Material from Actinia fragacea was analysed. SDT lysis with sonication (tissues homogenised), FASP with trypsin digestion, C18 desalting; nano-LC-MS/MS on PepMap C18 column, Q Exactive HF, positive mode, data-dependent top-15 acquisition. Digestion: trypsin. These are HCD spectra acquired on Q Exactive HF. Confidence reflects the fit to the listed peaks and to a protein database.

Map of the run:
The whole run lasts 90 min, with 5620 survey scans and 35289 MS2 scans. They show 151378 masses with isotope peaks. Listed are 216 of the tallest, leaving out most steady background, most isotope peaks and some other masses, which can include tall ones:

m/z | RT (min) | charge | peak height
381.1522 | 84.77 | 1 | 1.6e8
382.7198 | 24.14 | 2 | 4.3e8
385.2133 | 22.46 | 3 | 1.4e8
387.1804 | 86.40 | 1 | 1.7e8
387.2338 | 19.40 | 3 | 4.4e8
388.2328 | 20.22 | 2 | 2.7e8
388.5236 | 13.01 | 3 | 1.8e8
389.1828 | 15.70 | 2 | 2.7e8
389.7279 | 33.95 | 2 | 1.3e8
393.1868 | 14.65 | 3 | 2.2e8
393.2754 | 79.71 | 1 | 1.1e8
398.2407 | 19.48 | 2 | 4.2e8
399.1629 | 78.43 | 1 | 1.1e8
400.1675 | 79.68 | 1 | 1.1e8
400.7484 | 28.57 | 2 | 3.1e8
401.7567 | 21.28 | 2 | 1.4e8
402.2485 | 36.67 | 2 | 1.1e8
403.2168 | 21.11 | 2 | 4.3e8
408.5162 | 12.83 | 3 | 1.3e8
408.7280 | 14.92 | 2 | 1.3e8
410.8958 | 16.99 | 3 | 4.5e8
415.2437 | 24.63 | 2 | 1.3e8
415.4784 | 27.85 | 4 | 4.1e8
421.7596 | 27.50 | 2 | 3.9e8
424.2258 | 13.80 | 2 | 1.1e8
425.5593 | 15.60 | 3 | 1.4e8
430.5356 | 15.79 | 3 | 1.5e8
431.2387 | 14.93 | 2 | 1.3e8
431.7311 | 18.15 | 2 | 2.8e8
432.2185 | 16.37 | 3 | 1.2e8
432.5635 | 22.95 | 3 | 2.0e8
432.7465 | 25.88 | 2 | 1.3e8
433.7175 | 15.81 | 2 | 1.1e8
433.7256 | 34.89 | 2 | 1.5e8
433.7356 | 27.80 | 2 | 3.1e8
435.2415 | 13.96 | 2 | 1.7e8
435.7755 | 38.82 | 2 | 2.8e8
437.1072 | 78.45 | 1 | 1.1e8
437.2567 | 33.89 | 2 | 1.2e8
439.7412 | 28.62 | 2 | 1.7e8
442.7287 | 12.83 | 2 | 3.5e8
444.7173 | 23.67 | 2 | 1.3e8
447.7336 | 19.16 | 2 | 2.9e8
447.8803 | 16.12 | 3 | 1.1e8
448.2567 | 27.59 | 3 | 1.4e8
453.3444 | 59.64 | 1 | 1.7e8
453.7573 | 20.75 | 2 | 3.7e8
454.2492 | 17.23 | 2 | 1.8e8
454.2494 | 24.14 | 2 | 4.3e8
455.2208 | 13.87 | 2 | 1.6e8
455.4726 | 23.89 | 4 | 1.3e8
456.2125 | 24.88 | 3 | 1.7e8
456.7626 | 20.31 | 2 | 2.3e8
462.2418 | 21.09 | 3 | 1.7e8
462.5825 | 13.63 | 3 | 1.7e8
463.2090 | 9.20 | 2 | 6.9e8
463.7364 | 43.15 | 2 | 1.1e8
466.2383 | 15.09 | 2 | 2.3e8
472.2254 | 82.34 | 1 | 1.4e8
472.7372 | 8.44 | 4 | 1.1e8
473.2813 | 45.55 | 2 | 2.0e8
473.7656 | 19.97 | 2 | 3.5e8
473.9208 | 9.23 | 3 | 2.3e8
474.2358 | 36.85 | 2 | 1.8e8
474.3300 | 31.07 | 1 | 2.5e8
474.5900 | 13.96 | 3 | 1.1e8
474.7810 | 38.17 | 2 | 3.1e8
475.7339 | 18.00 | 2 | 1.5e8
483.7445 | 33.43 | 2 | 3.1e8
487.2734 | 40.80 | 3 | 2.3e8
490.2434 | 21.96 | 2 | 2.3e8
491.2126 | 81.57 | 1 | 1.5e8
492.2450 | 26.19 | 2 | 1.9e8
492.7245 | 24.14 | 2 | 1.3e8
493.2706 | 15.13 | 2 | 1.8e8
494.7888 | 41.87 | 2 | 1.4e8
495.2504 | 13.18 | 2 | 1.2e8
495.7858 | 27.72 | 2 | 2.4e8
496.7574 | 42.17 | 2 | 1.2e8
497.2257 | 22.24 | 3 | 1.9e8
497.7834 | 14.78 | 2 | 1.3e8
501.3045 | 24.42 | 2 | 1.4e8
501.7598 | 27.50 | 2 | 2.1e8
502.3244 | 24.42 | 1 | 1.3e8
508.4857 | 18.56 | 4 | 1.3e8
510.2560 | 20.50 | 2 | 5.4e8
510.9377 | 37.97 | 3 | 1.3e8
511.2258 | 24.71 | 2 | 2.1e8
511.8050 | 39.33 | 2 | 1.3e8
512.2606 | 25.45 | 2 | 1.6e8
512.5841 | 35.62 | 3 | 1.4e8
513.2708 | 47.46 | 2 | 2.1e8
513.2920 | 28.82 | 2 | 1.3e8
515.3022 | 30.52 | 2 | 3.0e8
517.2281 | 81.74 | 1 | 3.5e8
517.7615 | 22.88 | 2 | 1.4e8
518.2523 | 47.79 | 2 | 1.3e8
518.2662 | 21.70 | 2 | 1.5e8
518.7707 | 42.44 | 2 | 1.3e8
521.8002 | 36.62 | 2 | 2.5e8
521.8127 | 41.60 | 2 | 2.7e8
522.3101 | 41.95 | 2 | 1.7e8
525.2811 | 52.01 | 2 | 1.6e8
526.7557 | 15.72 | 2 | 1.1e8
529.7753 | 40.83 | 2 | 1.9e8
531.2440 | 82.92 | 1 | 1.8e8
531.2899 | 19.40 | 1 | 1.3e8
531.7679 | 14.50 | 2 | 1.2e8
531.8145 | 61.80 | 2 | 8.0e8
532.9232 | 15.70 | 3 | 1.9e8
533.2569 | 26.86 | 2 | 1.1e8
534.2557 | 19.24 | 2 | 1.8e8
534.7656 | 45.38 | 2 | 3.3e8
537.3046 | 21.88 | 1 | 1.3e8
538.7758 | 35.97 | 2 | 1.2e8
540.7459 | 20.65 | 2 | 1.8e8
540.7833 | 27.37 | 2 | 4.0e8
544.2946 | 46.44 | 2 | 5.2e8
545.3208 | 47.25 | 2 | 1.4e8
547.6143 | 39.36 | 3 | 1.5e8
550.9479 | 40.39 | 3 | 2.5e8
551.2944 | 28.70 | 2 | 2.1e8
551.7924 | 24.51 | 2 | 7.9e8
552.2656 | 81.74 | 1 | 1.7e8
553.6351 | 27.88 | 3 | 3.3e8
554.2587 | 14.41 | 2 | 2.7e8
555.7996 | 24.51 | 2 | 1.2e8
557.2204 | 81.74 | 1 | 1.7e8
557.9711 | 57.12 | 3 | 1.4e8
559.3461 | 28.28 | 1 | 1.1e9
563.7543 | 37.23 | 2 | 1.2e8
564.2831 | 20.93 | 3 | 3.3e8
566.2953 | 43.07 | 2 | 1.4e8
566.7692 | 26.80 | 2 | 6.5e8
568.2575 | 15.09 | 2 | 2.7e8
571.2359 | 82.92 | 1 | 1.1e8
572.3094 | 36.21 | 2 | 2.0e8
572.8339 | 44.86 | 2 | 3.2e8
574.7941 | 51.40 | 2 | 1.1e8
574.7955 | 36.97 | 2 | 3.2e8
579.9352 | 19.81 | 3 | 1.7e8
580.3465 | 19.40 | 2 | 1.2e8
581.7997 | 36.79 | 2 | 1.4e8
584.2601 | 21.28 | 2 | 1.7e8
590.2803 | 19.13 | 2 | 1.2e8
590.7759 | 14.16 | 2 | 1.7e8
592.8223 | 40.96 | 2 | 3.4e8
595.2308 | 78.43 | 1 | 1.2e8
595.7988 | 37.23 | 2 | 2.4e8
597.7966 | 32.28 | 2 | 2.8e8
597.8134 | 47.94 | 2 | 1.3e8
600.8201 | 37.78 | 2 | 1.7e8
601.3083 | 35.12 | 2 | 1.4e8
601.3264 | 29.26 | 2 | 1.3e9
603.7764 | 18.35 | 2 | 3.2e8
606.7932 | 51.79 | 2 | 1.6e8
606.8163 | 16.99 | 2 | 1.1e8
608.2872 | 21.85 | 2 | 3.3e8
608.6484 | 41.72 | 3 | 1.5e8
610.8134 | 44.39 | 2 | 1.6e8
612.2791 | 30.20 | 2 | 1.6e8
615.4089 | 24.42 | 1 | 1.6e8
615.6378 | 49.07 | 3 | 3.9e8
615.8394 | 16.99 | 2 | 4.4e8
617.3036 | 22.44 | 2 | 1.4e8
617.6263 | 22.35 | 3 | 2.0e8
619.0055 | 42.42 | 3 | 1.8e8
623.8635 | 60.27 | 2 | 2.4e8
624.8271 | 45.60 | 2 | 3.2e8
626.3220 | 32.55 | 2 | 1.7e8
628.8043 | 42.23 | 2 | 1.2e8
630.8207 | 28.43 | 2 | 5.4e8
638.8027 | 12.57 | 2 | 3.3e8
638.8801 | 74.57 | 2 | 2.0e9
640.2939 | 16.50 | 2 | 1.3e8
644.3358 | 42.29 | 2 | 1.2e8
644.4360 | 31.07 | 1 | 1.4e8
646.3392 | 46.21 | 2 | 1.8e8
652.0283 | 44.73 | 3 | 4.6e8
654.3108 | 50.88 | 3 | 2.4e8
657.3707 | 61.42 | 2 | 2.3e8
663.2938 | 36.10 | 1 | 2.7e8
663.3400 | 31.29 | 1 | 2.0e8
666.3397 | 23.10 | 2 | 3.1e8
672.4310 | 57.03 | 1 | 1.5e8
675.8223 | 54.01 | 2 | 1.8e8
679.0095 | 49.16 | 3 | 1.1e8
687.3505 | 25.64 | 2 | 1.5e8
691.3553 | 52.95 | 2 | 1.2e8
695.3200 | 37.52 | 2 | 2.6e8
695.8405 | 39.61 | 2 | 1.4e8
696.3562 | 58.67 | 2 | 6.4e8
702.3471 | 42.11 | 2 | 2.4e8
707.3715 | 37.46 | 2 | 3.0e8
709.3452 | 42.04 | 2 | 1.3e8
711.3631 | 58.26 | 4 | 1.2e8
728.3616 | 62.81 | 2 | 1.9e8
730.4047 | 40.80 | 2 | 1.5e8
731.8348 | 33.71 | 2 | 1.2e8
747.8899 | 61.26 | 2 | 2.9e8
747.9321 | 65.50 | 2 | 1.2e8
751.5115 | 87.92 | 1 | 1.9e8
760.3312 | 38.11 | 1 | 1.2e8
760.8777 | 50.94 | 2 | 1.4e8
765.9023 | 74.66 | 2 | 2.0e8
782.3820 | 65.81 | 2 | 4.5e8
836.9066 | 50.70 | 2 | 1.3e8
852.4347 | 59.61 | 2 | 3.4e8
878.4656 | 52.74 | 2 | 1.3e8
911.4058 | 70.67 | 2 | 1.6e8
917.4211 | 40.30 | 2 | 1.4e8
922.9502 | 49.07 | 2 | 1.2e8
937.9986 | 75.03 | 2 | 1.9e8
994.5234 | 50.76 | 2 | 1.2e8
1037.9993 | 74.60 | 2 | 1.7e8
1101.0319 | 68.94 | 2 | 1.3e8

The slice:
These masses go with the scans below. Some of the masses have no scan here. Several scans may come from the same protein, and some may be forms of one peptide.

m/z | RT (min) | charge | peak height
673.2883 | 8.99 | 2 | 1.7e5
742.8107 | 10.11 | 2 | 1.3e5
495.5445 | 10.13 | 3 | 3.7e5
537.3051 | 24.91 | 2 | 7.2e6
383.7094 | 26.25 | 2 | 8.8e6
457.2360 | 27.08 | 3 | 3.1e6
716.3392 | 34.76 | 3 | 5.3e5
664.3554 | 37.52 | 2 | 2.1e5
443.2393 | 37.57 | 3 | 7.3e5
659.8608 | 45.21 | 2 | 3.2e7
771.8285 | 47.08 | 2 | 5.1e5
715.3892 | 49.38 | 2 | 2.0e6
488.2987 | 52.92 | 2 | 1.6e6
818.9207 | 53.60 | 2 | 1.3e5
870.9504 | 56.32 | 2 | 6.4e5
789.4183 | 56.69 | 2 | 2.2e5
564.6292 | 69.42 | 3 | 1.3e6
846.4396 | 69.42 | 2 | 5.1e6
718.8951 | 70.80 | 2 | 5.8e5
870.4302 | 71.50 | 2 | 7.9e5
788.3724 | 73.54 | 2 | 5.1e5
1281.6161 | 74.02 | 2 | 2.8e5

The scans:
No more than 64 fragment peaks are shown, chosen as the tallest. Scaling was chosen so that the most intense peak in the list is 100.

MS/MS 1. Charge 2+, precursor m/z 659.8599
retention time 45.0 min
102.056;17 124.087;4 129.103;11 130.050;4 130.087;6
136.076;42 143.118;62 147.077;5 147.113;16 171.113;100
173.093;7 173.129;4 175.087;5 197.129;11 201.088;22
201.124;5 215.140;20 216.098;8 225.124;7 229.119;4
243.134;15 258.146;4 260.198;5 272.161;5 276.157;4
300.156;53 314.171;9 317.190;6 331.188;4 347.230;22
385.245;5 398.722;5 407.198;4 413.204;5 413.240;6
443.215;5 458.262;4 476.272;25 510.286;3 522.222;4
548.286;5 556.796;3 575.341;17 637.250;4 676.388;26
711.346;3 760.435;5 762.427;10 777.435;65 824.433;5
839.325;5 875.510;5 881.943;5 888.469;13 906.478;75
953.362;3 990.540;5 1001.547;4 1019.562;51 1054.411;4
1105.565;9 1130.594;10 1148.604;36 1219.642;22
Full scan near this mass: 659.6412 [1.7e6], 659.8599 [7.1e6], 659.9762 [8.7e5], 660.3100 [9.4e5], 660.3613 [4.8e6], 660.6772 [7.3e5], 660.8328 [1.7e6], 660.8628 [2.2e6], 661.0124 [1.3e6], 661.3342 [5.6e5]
Fragment matches: nothing assigned
Best candidate: no reliable match

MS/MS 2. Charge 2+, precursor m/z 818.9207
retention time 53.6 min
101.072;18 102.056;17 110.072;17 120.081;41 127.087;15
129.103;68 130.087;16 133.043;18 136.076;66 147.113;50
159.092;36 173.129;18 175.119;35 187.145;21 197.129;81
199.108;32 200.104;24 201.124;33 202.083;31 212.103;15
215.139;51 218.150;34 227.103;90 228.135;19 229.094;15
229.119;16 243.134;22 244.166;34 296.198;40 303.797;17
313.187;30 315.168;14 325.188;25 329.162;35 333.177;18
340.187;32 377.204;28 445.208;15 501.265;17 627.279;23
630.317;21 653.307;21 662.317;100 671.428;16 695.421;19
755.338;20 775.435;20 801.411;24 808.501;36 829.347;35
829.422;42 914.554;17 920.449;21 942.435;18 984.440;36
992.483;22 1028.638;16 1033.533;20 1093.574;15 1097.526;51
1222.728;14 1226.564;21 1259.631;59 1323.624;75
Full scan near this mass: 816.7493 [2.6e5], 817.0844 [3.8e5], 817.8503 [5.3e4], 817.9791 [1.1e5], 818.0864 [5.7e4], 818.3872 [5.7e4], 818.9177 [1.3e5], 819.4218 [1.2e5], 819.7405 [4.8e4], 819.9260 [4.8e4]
Fragment matches: 101.072 (Q immonium); 102.056 (E immonium); 120.081 (F immonium); 129.103 (y1-H2O); 130.087 (y1-NH3); 147.113 (y1); 187.145 (a2); 197.129 (b2-H2O); 201.124 (y2-NH3); 215.139 (b2); 218.150 (y2); 296.198 (b3-H2O); 315.168 (y3-H2O); 333.177 (y3); 340.187 (int PEL); 627.279 (y5); 630.317 (y11-CH4SO 2+); 653.307 (y11-H2O 2+); 662.317 (y11 2+); 755.338 (y6); 920.449 (y8-CH4SO); 984.440 (y8); 1033.533 (y9-CH4SO); 1097.526 (y9); 1226.564 (y10); 1259.631 (y11-CH4SO); 1323.624 (y11)
Best candidate: LTVPELTQQM(+15.99)FDAK (0.99)

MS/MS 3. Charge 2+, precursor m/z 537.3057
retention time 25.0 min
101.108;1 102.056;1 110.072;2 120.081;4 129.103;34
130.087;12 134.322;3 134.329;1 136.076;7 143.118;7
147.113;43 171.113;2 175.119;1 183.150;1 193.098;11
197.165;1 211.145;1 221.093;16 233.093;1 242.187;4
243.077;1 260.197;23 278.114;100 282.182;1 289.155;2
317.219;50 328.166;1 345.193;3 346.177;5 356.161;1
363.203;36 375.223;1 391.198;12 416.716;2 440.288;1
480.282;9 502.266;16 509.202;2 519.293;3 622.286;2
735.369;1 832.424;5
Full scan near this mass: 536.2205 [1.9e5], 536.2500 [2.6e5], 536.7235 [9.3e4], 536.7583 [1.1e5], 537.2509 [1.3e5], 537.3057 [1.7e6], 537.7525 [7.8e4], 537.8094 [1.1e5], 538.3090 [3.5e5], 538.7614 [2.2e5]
Fragment matches: 101.108 (a1); 129.103 (y1-H2O); 130.087 (y1-NH3); 147.113 (y1); 242.187 (b2); 416.716 (y7 2+); 509.202 (y4); 622.286 (y5); 735.369 (y6); 832.424 (y7)
Best candidate: KIPLISC(+57.02)DK (0.99)

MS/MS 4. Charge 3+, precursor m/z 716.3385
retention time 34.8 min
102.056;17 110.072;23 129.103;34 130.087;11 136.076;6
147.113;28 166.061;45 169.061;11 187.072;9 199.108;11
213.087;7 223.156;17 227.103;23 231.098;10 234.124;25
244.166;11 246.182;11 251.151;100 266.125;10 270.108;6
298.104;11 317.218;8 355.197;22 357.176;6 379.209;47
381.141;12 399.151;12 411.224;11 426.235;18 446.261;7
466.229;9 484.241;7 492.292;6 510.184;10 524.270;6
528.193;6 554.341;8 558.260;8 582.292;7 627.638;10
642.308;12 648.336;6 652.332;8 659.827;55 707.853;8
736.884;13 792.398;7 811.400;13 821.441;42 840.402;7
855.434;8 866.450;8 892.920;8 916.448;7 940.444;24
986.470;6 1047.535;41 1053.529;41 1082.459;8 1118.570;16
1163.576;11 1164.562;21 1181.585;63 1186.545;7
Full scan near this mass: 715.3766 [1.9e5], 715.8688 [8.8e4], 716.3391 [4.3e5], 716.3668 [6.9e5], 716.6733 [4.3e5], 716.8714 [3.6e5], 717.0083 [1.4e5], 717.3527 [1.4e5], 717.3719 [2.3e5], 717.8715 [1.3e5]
Fragment matches: 102.056 (a1); 129.103 (y1-H2O); 130.087 (y1-NH3); 147.113 (y1); 169.061 (b2-H2O); 187.072 (b2); 246.182 (y2); 298.104 (b3-H2O); 355.197 (int PEK); 399.151 (b4-H2O); 411.224 (y7 2+); 426.235 (int PEKA); 484.241 (int EPEK); 524.270 (y9 2+); 528.193 (b5-H2O); 652.332 (int PEKAPE); 736.884 (y13 2+); 792.398 (y14-H2O 2+); 821.441 (y7); 916.448 (y16 2+); 1047.535 (y9); 1082.459 (b10-H2O); 1118.570 (y10)
Best candidate: EGETEEPEKAPEPTEFTVK (0.90)
Another precursor seems to contribute: IHQIEYAMEAVK (2+, m/z 716.37): 251.151 (b2); 317.218 (y3); 379.209 (b3); 446.261 (y4); 492.292 (b4); 648.336 (y6); 811.400 (y7); 855.434 (b7); 940.444 (y8); 986.470 (b8); 1053.529 (y9); 1181.585 (y10)

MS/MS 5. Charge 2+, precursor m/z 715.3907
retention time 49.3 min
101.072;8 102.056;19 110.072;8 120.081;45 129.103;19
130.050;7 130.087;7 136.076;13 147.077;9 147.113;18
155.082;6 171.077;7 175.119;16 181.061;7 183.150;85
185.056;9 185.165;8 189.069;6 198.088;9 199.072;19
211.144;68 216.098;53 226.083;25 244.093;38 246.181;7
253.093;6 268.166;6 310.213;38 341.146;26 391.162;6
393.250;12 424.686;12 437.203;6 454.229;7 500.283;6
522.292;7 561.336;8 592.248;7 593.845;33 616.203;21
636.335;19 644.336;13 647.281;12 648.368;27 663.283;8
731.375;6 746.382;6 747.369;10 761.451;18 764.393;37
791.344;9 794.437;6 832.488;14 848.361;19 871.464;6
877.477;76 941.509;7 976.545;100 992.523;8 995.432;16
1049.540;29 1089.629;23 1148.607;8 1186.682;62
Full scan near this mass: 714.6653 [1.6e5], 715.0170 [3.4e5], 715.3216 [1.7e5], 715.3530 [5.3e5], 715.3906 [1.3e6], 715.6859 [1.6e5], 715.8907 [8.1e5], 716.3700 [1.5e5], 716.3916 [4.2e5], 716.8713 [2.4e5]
Fragment matches: 101.072 (a2); 102.056 (E immonium); 120.081 (F immonium); 129.103 (y1-H2O); 130.087 (y1-NH3); 147.113 (y1); 183.150 (int PI-CO); 211.144 (int PI); 216.098 (a3); 226.083 (b3-H2O); 244.093 (b3); 310.213 (int PIV); 341.146 (b4); 391.162 (int FEN); 454.229 (b5); 593.845 (y11 2+); 648.368 (b7-H2O); 746.382 (y7-H2O); 747.369 (y7-NH3); 764.393 (y7); 877.477 (y8); 976.545 (y9); 1089.629 (y10); 1186.682 (y11)
Best candidate: AGDPIVLVFENGAK (0.90)

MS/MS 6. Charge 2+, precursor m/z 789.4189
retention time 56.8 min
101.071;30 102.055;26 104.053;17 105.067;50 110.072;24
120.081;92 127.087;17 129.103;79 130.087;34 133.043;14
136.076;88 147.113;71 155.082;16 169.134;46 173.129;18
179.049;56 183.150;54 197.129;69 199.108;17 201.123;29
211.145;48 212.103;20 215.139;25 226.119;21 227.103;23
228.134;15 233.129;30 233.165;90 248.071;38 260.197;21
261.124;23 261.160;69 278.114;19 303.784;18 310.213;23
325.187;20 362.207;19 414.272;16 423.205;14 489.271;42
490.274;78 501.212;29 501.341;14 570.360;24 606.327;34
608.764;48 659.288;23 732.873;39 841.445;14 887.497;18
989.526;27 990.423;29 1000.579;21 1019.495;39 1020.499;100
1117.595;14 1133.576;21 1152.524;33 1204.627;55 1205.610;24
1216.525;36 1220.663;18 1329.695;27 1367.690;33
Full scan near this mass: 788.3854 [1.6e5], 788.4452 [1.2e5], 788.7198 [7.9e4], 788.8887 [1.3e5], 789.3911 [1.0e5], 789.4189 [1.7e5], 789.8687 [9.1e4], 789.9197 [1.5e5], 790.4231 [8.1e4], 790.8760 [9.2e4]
Fragment matches: 101.071 (Q immonium); 102.055 (E immonium); 104.053 (M immonium); 129.103 (y1-H2O); 130.087 (y1-NH3); 136.076 (Y immonium); 147.113 (y1); 183.150 (a2); 211.145 (b2); 260.197 (y2); 501.341 (y4); 732.873 (y12 2+); 1117.595 (y9); 1204.627 (y10); 1367.690 (y11)
Best candidate: LPYSQEEMVQIIK (0.99)

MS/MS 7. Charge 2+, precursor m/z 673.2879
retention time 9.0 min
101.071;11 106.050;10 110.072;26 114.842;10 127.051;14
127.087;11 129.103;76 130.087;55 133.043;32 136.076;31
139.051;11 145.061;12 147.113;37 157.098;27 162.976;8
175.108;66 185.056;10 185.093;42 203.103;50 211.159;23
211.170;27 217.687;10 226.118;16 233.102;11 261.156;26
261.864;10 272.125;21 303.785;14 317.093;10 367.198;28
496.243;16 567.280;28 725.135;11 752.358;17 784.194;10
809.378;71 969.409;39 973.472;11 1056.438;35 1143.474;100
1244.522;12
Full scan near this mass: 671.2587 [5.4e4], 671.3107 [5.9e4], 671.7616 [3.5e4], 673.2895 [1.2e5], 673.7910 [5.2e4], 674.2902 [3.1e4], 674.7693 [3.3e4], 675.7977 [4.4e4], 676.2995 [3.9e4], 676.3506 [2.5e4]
Fragment matches: 101.071 (Q immonium); 129.103 (y1-H2O); 130.087 (y1-NH3); 133.043 (C(cam) immonium); 136.076 (Y immonium); 147.113 (y1); 175.108 (a2); 185.093 (b2-H2O); 203.103 (b2); 272.125 (b3-H2O); 367.198 (y3); 496.243 (y4); 567.280 (y5); 752.358 (y7); 809.378 (y8); 969.409 (y9); 1056.438 (y10); 1143.474 (y11); 1244.522 (y12)
Best candidate: TTSSC(+57.02)GGQAEGYK (0.99)

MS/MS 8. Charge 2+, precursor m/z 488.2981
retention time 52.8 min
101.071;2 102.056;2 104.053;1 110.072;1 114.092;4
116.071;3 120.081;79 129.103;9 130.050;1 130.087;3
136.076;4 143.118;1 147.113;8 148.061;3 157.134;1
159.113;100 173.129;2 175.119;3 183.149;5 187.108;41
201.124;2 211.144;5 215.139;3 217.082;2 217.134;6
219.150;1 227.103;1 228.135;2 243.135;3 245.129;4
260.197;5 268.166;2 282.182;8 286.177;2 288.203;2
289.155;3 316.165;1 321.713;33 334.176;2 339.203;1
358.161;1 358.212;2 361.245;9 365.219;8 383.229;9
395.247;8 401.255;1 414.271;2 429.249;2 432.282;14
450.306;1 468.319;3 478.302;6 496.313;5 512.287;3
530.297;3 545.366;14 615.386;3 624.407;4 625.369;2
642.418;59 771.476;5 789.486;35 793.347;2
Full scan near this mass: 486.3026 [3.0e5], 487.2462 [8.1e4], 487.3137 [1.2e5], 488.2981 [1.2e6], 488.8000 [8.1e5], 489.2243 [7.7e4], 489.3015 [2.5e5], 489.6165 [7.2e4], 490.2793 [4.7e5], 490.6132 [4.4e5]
Fragment matches: 120.081 (F immonium); 129.103 (y1-H2O); 130.087 (y1-NH3); 147.113 (y1); 159.113 (a2); 183.149 (int PL-CO); 187.108 (b2); 211.144 (int PL); 215.139 (int TL); 217.134 (int FP-CO); 245.129 (int FP); 260.197 (y2); 268.166 (int LAT-H2O); 282.182 (int PLA); 286.177 (int LAT); 316.165 (b3-H2O); 321.713 (y6 2+); 334.176 (b3); 358.212 (int FPL); 361.245 (y3); 383.229 (int PLAT); 395.247 (y7 2+); 414.271 (y4-H2O); 429.249 (int FPLA); 432.282 (y4); 496.313 (int PLATL); 545.366 (y5); 624.407 (y6-H2O); 642.418 (y6); 771.476 (y7-H2O); 789.486 (y7)
Best candidate: SVFPLATLK (0.99)

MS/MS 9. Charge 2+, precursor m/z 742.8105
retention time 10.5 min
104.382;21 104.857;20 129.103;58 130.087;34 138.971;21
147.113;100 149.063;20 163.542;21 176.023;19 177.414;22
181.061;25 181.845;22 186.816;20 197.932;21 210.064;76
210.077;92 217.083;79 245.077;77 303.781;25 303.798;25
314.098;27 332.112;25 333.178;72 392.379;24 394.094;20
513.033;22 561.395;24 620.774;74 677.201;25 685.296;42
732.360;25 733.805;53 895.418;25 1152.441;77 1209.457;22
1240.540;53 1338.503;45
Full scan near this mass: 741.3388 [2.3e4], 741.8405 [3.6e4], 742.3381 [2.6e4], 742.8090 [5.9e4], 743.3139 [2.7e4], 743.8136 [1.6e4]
Fragment matches: 129.103 (y1-H2O); 130.087 (y1-NH3); 147.113 (y1); 217.083 (a2); 245.077 (b2); 314.098 (b3-H2O); 332.112 (b3); 333.178 (y3); 620.774 (y10 2+); 685.296 (y11 2+); 732.360 (y6); 733.805 (prec-H2O 2+); 895.418 (y7); 1152.441 (b9); 1209.457 (b10); 1240.540 (y10); 1338.503 (b11)
Best candidate: DESEEYRQDGEK (0.99)

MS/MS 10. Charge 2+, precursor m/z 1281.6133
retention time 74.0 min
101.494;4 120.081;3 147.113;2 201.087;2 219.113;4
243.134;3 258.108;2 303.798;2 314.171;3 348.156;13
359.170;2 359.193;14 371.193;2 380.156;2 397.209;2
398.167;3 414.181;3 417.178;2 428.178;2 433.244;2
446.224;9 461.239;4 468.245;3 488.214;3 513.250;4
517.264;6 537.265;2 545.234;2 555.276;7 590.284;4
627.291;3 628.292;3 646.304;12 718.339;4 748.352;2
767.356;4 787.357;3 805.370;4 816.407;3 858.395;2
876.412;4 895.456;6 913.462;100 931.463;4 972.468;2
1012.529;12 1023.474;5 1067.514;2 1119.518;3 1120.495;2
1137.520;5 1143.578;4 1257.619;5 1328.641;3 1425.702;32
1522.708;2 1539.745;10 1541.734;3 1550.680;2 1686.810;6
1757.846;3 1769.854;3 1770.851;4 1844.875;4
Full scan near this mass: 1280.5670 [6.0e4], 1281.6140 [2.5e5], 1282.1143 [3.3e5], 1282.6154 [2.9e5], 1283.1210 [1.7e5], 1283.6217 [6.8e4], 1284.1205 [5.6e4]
Fragment matches: 120.081 (F immonium); 147.113 (y1); 201.087 (int AE); 219.113 (b2); 243.134 (int EI); 258.108 (int EQ); 314.171 (int AEI); 348.156 (b3); 359.170 (int FNP); 359.193 (y3); 371.193 (int IEQ); 397.209 (int PGIE); 414.181 (int PANM); 433.244 (a4); 446.224 (y4); 461.239 (b4); 468.245 (int PGIEA); 513.250 (int PANMV); 517.264 (y5); 555.276 (int PGIEAS); 590.284 (b5); 628.292 (y6-H2O); 646.304 (y6); 718.339 (b6); 787.357 (b7-H2O); 805.370 (b7); 816.407 (y8); 858.395 (b8-H2O); 876.412 (b8); 895.456 (y9-H2O); 913.462 (y9); 1012.529 (y10); 1023.474 (b9); 1119.518 (b10-H2O); 1120.495 (b10-NH3); 1137.520 (b10); 1143.578 (y11); 1257.619 (y12); 1328.641 (y13); 1425.702 (y14); 1522.708 (y15-NH3); 1539.745 (y15); 1550.680 (b14); 1686.810 (y16); 1757.846 (y17); 1844.875 (y18)
Best candidate: FAEIEQSAFNPANMVPGIEASPDK (0.99)

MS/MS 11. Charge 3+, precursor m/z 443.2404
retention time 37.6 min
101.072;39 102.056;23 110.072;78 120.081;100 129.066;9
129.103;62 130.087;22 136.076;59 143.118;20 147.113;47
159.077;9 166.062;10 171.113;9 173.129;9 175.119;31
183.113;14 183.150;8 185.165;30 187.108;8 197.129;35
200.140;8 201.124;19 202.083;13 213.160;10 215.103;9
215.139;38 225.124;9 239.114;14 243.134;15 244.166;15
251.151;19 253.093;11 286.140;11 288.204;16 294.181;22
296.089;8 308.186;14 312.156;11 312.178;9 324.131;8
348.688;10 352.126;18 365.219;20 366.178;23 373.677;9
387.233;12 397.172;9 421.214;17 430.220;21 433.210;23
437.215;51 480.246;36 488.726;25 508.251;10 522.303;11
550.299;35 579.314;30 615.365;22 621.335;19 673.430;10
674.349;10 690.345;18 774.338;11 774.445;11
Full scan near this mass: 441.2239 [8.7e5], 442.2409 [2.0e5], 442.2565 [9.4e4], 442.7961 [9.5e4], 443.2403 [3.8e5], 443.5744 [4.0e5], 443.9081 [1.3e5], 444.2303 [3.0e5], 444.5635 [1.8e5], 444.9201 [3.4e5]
Fragment matches: 101.072 (Q immonium); 110.072 (H immonium); 120.081 (F immonium); 129.103 (y1-H2O); 130.087 (y1-NH3); 147.113 (y1); 183.113 (y3 2+); 251.151 (b2); 286.140 (int VDA); 294.181 (y2); 324.131 (int HDA); 365.219 (y3); 366.178 (b3); 433.210 (int VDAF); 437.215 (b4); 480.246 (y4); 522.303 (a5); 550.299 (b5); 579.314 (y5); 621.335 (b6); 690.345 (y6-NH3)
Best candidate: IHDALAQVDAFK (0.99)

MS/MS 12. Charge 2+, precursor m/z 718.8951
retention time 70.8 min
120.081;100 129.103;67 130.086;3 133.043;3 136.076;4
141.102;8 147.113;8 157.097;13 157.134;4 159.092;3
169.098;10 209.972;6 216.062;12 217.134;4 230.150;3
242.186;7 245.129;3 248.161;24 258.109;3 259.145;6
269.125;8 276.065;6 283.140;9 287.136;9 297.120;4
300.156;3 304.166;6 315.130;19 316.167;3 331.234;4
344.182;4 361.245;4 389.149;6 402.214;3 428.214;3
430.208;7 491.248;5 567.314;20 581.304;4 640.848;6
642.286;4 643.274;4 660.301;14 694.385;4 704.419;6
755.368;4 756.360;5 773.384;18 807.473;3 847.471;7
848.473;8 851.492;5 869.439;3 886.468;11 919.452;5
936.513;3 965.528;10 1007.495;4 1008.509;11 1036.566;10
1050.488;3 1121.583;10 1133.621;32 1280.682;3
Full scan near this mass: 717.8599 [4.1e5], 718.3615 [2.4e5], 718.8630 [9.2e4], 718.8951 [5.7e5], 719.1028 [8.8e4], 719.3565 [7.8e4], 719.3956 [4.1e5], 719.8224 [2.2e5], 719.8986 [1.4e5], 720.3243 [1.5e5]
Fragment matches: 120.081 (F immonium); 129.103 (a2); 141.102 (int PA-CO); 157.097 (b2); 169.098 (int PA); 217.134 (int FP-CO); 230.150 (y2-H2O); 242.186 (int IK); 245.129 (int FP); 248.161 (y2); 283.140 (int PAN); 304.166 (b3); 316.167 (int FPA); 344.182 (int TQ(+0.98)I); 361.245 (y3); 430.208 (int FPAN); 491.248 (int FTQ(+0.98)I); 567.314 (y10 2+); 640.848 (y11 2+); 660.301 (int PANFTQ(+0.98)); 704.419 (y6); 851.492 (y7); 965.528 (y8); 1036.566 (y9); 1133.621 (y10); 1280.682 (y11)
Best candidate: GVFPANFTQ(+0.98)IIKT (0.95)

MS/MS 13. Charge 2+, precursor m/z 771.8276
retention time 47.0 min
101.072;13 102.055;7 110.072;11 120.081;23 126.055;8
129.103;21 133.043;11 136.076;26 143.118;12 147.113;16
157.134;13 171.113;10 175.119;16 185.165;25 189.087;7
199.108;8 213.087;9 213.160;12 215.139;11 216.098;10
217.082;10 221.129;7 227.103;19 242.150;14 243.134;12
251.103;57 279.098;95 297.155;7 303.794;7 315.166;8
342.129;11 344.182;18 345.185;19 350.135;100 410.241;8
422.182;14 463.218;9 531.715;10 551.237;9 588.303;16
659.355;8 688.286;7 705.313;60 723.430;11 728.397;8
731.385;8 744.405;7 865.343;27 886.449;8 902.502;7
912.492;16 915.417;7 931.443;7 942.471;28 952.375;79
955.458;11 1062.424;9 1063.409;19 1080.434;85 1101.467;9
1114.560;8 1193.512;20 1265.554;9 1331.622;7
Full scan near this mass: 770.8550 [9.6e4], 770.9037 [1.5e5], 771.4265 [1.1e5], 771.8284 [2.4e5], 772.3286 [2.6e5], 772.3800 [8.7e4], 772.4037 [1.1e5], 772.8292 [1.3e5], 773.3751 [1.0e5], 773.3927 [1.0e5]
Fragment matches: 101.072 (Q immonium); 133.043 (C(cam) immonium); 136.076 (Y immonium); 175.119 (y1); 216.098 (int QS); 242.150 (int IQ); 251.103 (a2); 279.098 (b2); 350.135 (b3); 422.182 (y3); 463.218 (b4); 531.715 (y8-H2O 2+); 688.286 (y5-NH3); 705.313 (y5); 865.343 (y6); 952.375 (y7); 1062.424 (y8-H2O); 1063.409 (y8-NH3); 1080.434 (y8); 1193.512 (y9)
Best candidate: DYAIQSC(+57.02)PWSC(+57.02)R (0.99)

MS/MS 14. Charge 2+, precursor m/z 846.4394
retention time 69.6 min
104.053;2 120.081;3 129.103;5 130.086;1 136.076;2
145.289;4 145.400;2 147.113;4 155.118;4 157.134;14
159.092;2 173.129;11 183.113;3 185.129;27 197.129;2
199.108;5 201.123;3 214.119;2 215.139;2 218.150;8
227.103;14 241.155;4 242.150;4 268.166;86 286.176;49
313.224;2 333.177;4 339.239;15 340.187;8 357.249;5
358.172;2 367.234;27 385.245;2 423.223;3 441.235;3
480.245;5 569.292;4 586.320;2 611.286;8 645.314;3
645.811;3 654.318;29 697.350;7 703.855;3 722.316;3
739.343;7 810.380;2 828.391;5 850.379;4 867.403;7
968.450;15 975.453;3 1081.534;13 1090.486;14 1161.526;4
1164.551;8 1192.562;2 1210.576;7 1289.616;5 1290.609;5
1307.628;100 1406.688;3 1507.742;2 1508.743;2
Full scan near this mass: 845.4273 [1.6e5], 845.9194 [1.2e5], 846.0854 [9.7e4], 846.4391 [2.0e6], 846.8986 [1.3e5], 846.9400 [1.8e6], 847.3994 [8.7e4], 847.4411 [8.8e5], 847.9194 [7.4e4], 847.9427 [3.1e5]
Relative to scan 2, the neutral mass is about 55.04 Da heavier. The peaks in common include scan 2's y1, y2 and y3.
Fragment matches: 104.053 (M immonium); 120.081 (F immonium); 129.103 (y1-H2O); 130.086 (y1-NH3); 147.113 (y1); 157.134 (a2); 185.129 (b2); 197.129 (int VP); 199.108 (int PE-CO); 201.123 (y2-NH3); 215.139 (int LT); 218.150 (y2); 227.103 (int PE); 268.166 (b3-H2O); 286.176 (b3); 333.177 (y3); 340.187 (int PEL); 357.249 (a4); 358.172 (int TQQ); 367.234 (b4-H2O); 385.245 (b4); 441.235 (int PELT); 480.245 (y4); 569.292 (int PELTQ); 611.286 (y5); 645.314 (y11-H2O 2+); 645.811 (y11-NH3 2+); 654.318 (y11 2+); 697.350 (int PELTQQ); 703.855 (y12 2+); 722.316 (y6-NH3); 739.343 (y6); 850.379 (y7-NH3); 867.403 (y7); 968.450 (y8); 1081.534 (y9); 1192.562 (y10-H2O); 1210.576 (y10); 1289.616 (y11-H2O); 1290.609 (y11-NH3); 1307.628 (y11); 1406.688 (y12); 1507.742 (y13); 1508.743 (y13 13C)
Best candidate: ALTVPELTQQMFDAK (0.99)

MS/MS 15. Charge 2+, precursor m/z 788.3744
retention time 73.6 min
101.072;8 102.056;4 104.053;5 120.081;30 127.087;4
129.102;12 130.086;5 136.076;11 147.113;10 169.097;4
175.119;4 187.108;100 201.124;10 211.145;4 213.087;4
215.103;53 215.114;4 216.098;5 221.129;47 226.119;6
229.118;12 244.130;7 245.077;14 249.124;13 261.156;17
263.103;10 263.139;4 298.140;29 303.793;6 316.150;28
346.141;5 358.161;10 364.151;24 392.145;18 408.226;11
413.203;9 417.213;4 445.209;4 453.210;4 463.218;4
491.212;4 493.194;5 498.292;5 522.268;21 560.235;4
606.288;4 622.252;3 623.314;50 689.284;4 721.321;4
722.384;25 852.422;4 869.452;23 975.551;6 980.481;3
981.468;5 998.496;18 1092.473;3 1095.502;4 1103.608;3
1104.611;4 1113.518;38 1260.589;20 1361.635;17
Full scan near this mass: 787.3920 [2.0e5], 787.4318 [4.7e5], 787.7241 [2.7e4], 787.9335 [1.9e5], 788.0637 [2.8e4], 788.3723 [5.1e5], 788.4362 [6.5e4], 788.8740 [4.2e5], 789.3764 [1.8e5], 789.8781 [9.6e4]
Fragment matches: 102.056 (E immonium); 120.081 (F immonium); 129.102 (y1-H2O); 130.086 (y1-NH3); 147.113 (y1); 187.108 (a2); 201.124 (int VT); 215.103 (b2); 216.098 (int TN); 221.129 (int TF-CO); 244.130 (y2-NH3); 245.077 (int DE); 249.124 (int TF); 261.156 (y2); 263.103 (int FD); 298.140 (b3-H2O); 316.150 (b3); 346.141 (int TFD-H2O); 364.151 (int TFD); 392.145 (int FDE); 408.226 (y3); 445.209 (b4-H2O); 463.218 (b4); 491.212 (int DEFV); 493.194 (int TFDE); 522.268 (y4); 560.235 (b5-H2O); 606.288 (y5-NH3); 623.314 (y5); 689.284 (b6-H2O); 722.384 (y6); 852.422 (y7-NH3); 869.452 (y7); 980.481 (y8-H2O); 981.468 (y8-NH3); 998.496 (y8); 1095.502 (y9-H2O); 1113.518 (y9); 1260.589 (y10); 1361.635 (y11)
Best candidate: DVTFDEFVTNFNK (0.99)

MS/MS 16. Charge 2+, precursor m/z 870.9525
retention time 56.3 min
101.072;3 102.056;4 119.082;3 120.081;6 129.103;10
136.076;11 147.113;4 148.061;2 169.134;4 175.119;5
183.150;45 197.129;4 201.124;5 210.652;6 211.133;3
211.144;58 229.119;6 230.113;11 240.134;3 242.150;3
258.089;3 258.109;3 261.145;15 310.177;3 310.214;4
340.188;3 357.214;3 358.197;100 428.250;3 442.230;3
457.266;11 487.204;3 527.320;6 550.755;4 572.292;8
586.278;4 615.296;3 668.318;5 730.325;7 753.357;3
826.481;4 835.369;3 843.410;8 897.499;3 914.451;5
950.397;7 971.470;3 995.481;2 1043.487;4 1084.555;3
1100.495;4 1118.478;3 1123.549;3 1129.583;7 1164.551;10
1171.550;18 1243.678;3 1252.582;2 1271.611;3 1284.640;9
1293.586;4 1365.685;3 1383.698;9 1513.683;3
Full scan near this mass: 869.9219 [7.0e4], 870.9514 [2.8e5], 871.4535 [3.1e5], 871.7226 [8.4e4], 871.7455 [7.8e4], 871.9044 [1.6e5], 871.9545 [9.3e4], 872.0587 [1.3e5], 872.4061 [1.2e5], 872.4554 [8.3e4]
Fragment matches: 102.056 (E immonium); 148.061 (y1); 169.134 (int VP-CO); 183.150 (int PL-CO); 197.129 (int VP); 201.124 (a2); 211.144 (int PL); 229.119 (b2); 242.150 (int GAI); 258.109 (int AEG); 261.145 (y2); 310.214 (int IVP); 340.188 (y3-H2O); 357.214 (int KDI); 358.197 (y3); 428.250 (int KDIA); 457.266 (y4); 487.204 (b4); 550.755 (b10 2+); 586.278 (b11 2+); 615.296 (b5); 730.325 (b6); 843.410 (b7); 914.451 (b8); 1043.487 (b9); 1171.550 (b11); 1284.640 (b12); 1365.685 (b13-H2O); 1383.698 (b13)
Best candidate: VEEEKDIAEGAIVPLE (0.99)

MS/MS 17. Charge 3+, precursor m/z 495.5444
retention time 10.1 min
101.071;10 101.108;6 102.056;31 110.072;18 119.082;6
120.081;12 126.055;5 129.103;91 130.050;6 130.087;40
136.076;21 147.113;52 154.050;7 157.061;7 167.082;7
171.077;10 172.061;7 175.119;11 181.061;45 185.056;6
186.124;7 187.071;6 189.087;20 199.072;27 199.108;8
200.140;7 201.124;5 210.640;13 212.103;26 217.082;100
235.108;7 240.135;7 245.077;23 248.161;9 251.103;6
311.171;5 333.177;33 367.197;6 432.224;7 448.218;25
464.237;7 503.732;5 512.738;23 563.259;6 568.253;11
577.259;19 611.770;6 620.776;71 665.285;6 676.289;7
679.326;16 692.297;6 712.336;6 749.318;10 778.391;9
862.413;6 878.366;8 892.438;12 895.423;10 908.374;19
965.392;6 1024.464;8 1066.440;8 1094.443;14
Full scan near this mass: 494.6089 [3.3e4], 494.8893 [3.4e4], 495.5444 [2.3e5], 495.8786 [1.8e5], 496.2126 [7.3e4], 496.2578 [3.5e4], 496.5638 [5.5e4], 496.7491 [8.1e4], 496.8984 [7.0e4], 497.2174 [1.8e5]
The same neutral mass as scan 9, at another charge and at about the same time. The peaks in common include that scan's b2, y1, y3, y7 and y10 2+.
Fragment matches: 101.071 (Q immonium); 101.108 (K immonium); 102.056 (E immonium); 129.103 (y1-H2O); 130.087 (y1-NH3); 136.076 (Y immonium); 147.113 (y1); 187.071 (int GE); 217.082 (a2); 245.077 (b2); 333.177 (y3); 448.218 (y7 2+); 503.732 (y8-H2O 2+); 512.738 (y8 2+); 563.259 (int YRQD); 568.253 (y9-H2O 2+); 577.259 (y9 2+); 611.770 (y10-H2O 2+); 620.776 (y10 2+); 676.289 (y11-H2O 2+); 895.423 (y7); 1024.464 (y8)
Best candidate: DESEEYRQDGEK (0.99)

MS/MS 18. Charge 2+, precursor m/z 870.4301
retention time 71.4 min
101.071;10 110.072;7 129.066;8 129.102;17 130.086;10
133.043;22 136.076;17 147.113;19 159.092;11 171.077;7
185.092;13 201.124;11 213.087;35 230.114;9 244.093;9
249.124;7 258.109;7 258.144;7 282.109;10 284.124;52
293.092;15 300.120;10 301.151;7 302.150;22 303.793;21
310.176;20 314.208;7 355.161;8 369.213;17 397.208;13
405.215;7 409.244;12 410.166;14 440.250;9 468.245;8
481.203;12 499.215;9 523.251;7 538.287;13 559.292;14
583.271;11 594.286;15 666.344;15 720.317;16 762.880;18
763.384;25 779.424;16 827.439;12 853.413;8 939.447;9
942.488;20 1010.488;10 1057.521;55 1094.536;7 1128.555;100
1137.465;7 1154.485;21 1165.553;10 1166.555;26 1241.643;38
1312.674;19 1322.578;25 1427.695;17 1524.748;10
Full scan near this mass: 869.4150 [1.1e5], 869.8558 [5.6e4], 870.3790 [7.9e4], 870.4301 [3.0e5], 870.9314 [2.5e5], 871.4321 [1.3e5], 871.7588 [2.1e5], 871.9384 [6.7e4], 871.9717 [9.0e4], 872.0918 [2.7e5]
Fragment matches: 101.071 (a2); 129.066 (b2); 129.102 (y1-H2O); 130.086 (y1-NH3); 136.076 (Y immonium); 147.113 (y1); 185.092 (int SP); 213.087 (int PD); 230.114 (int QE-CO); 258.109 (int QE); 282.109 (int SPD-H2O); 284.124 (int PDA); 300.120 (int SPD); 310.176 (y2); 397.208 (int PDAL); 405.215 (int YLQ); 409.244 (y3); 410.166 (b5-H2O); 468.245 (int PDALA); 481.203 (b6-H2O); 499.215 (b6); 538.287 (y4); 583.271 (int PDALAD); 594.286 (b7-H2O); 666.344 (y5); 762.880 (y13 2+); 763.384 (y13 2+ 13C); 779.424 (y6); 942.488 (y7); 1057.521 (y8); 1128.555 (y9); 1241.643 (y10); 1312.674 (y11); 1427.695 (y12); 1524.748 (y13)
Best candidate: AGSPDALADYLQEVYK (0.99)

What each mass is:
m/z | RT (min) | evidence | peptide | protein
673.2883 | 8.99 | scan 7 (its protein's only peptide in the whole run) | TTSSC(+57.02)GGQAEGYK | receptor protein-tyrosine kinase (A0A6P8H1N0) (rests on one peptide)
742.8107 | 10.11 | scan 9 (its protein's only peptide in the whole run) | DESEEYRQDGEK | Uncharacterized protein LOC116297969 isoform X1 (A0A6P8IAD0) (rests on one peptide)
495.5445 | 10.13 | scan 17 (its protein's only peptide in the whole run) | DESEEYRQDGEK | Uncharacterized protein LOC116297969 isoform X1 (A0A6P8IAD0) (rests on one peptide)
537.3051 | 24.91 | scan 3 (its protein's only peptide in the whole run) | KIPLISC(+57.02)DK | Tumor protein p63-regulated gene 1-like protein isoform X1 (A0A6P8I792) (rests on one peptide)
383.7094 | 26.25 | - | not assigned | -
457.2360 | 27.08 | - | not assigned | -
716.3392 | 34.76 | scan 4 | EGETEEPEKAPEPTEFTVK | 39S ribosomal protein L12, mitochondrial-like (A0A6P8IX02)
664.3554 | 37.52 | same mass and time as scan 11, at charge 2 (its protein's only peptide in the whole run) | IHDALAQVDAFK | Maleylacetoacetate isomerase-like (A0A6P8I5L9) (rests on one peptide)
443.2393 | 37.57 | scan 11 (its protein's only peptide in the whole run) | IHDALAQVDAFK | Maleylacetoacetate isomerase-like (A0A6P8I5L9) (rests on one peptide)
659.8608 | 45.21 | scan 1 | not assigned | -
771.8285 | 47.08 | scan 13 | DYAIQSC(+57.02)PWSC(+57.02)R | Uncharacterized protein LOC116291117 (A0A6P8HCD2)
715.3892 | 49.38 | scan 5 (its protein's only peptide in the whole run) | AGDPIVLVFENGAK | Tectonic-3-like (A0A6P8H3N9) (rests on one peptide)
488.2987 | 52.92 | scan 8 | SVFPLATLK | N-acetylneuraminate lyase (A0A6P8J284)
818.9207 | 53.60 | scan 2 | LTVPELTQQM(+15.99)FDAK | Tubulin beta chain (A0A6P8IPW0)
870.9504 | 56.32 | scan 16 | VEEEKDIAEGAIVPLE | Uncharacterized protein LOC116304415 (A0A6P8IV47)
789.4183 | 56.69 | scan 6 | LPYSQEEMVQIIK | RuvB-like helicase (A0A6P8HIC3)
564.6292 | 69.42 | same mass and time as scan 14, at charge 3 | ALTVPELTQQMFDAK | Tubulin beta chain (A0A6P8IPW0)
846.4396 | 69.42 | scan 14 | ALTVPELTQQMFDAK | Tubulin beta chain (A0A6P8IPW0)
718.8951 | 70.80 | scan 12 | GVFPANFTQ(+0.98)IIKT | Myc box-dependent-interacting protein 1-like (A0A6P8IHH7)
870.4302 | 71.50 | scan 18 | AGSPDALADYLQEVYK | N-acetylneuraminate lyase (A0A6P8J284)
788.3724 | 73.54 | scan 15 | DVTFDEFVTNFNK | Myc box-dependent-interacting protein 1-like (A0A6P8IHH7)
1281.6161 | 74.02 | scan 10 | FAEIEQSAFNPANMVPGIEASPDK | Catalase (A0A6P8IFP3)

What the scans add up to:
- Scans 2 and 14: 2 peptides of Tubulin beta chain (LOC116303497, A0A6P8IPW0, Actinia tenebrosa). These scans cover residues 283-297 of its 447 residues.
- Scans 8 and 18: 2 peptides of N-acetylneuraminate lyase (LOC116307528, A0A6P8J284, Actinia tenebrosa). These scans cover residues 115-130 and 259-267 of its 292 residues.
- Scans 12 and 15: 2 peptides of Myc box-dependent-interacting protein 1-like (LOC116301335, A0A6P8IHH7, Actinia tenebrosa). These scans cover residues 44-56 and 452-464 of its 464 residues.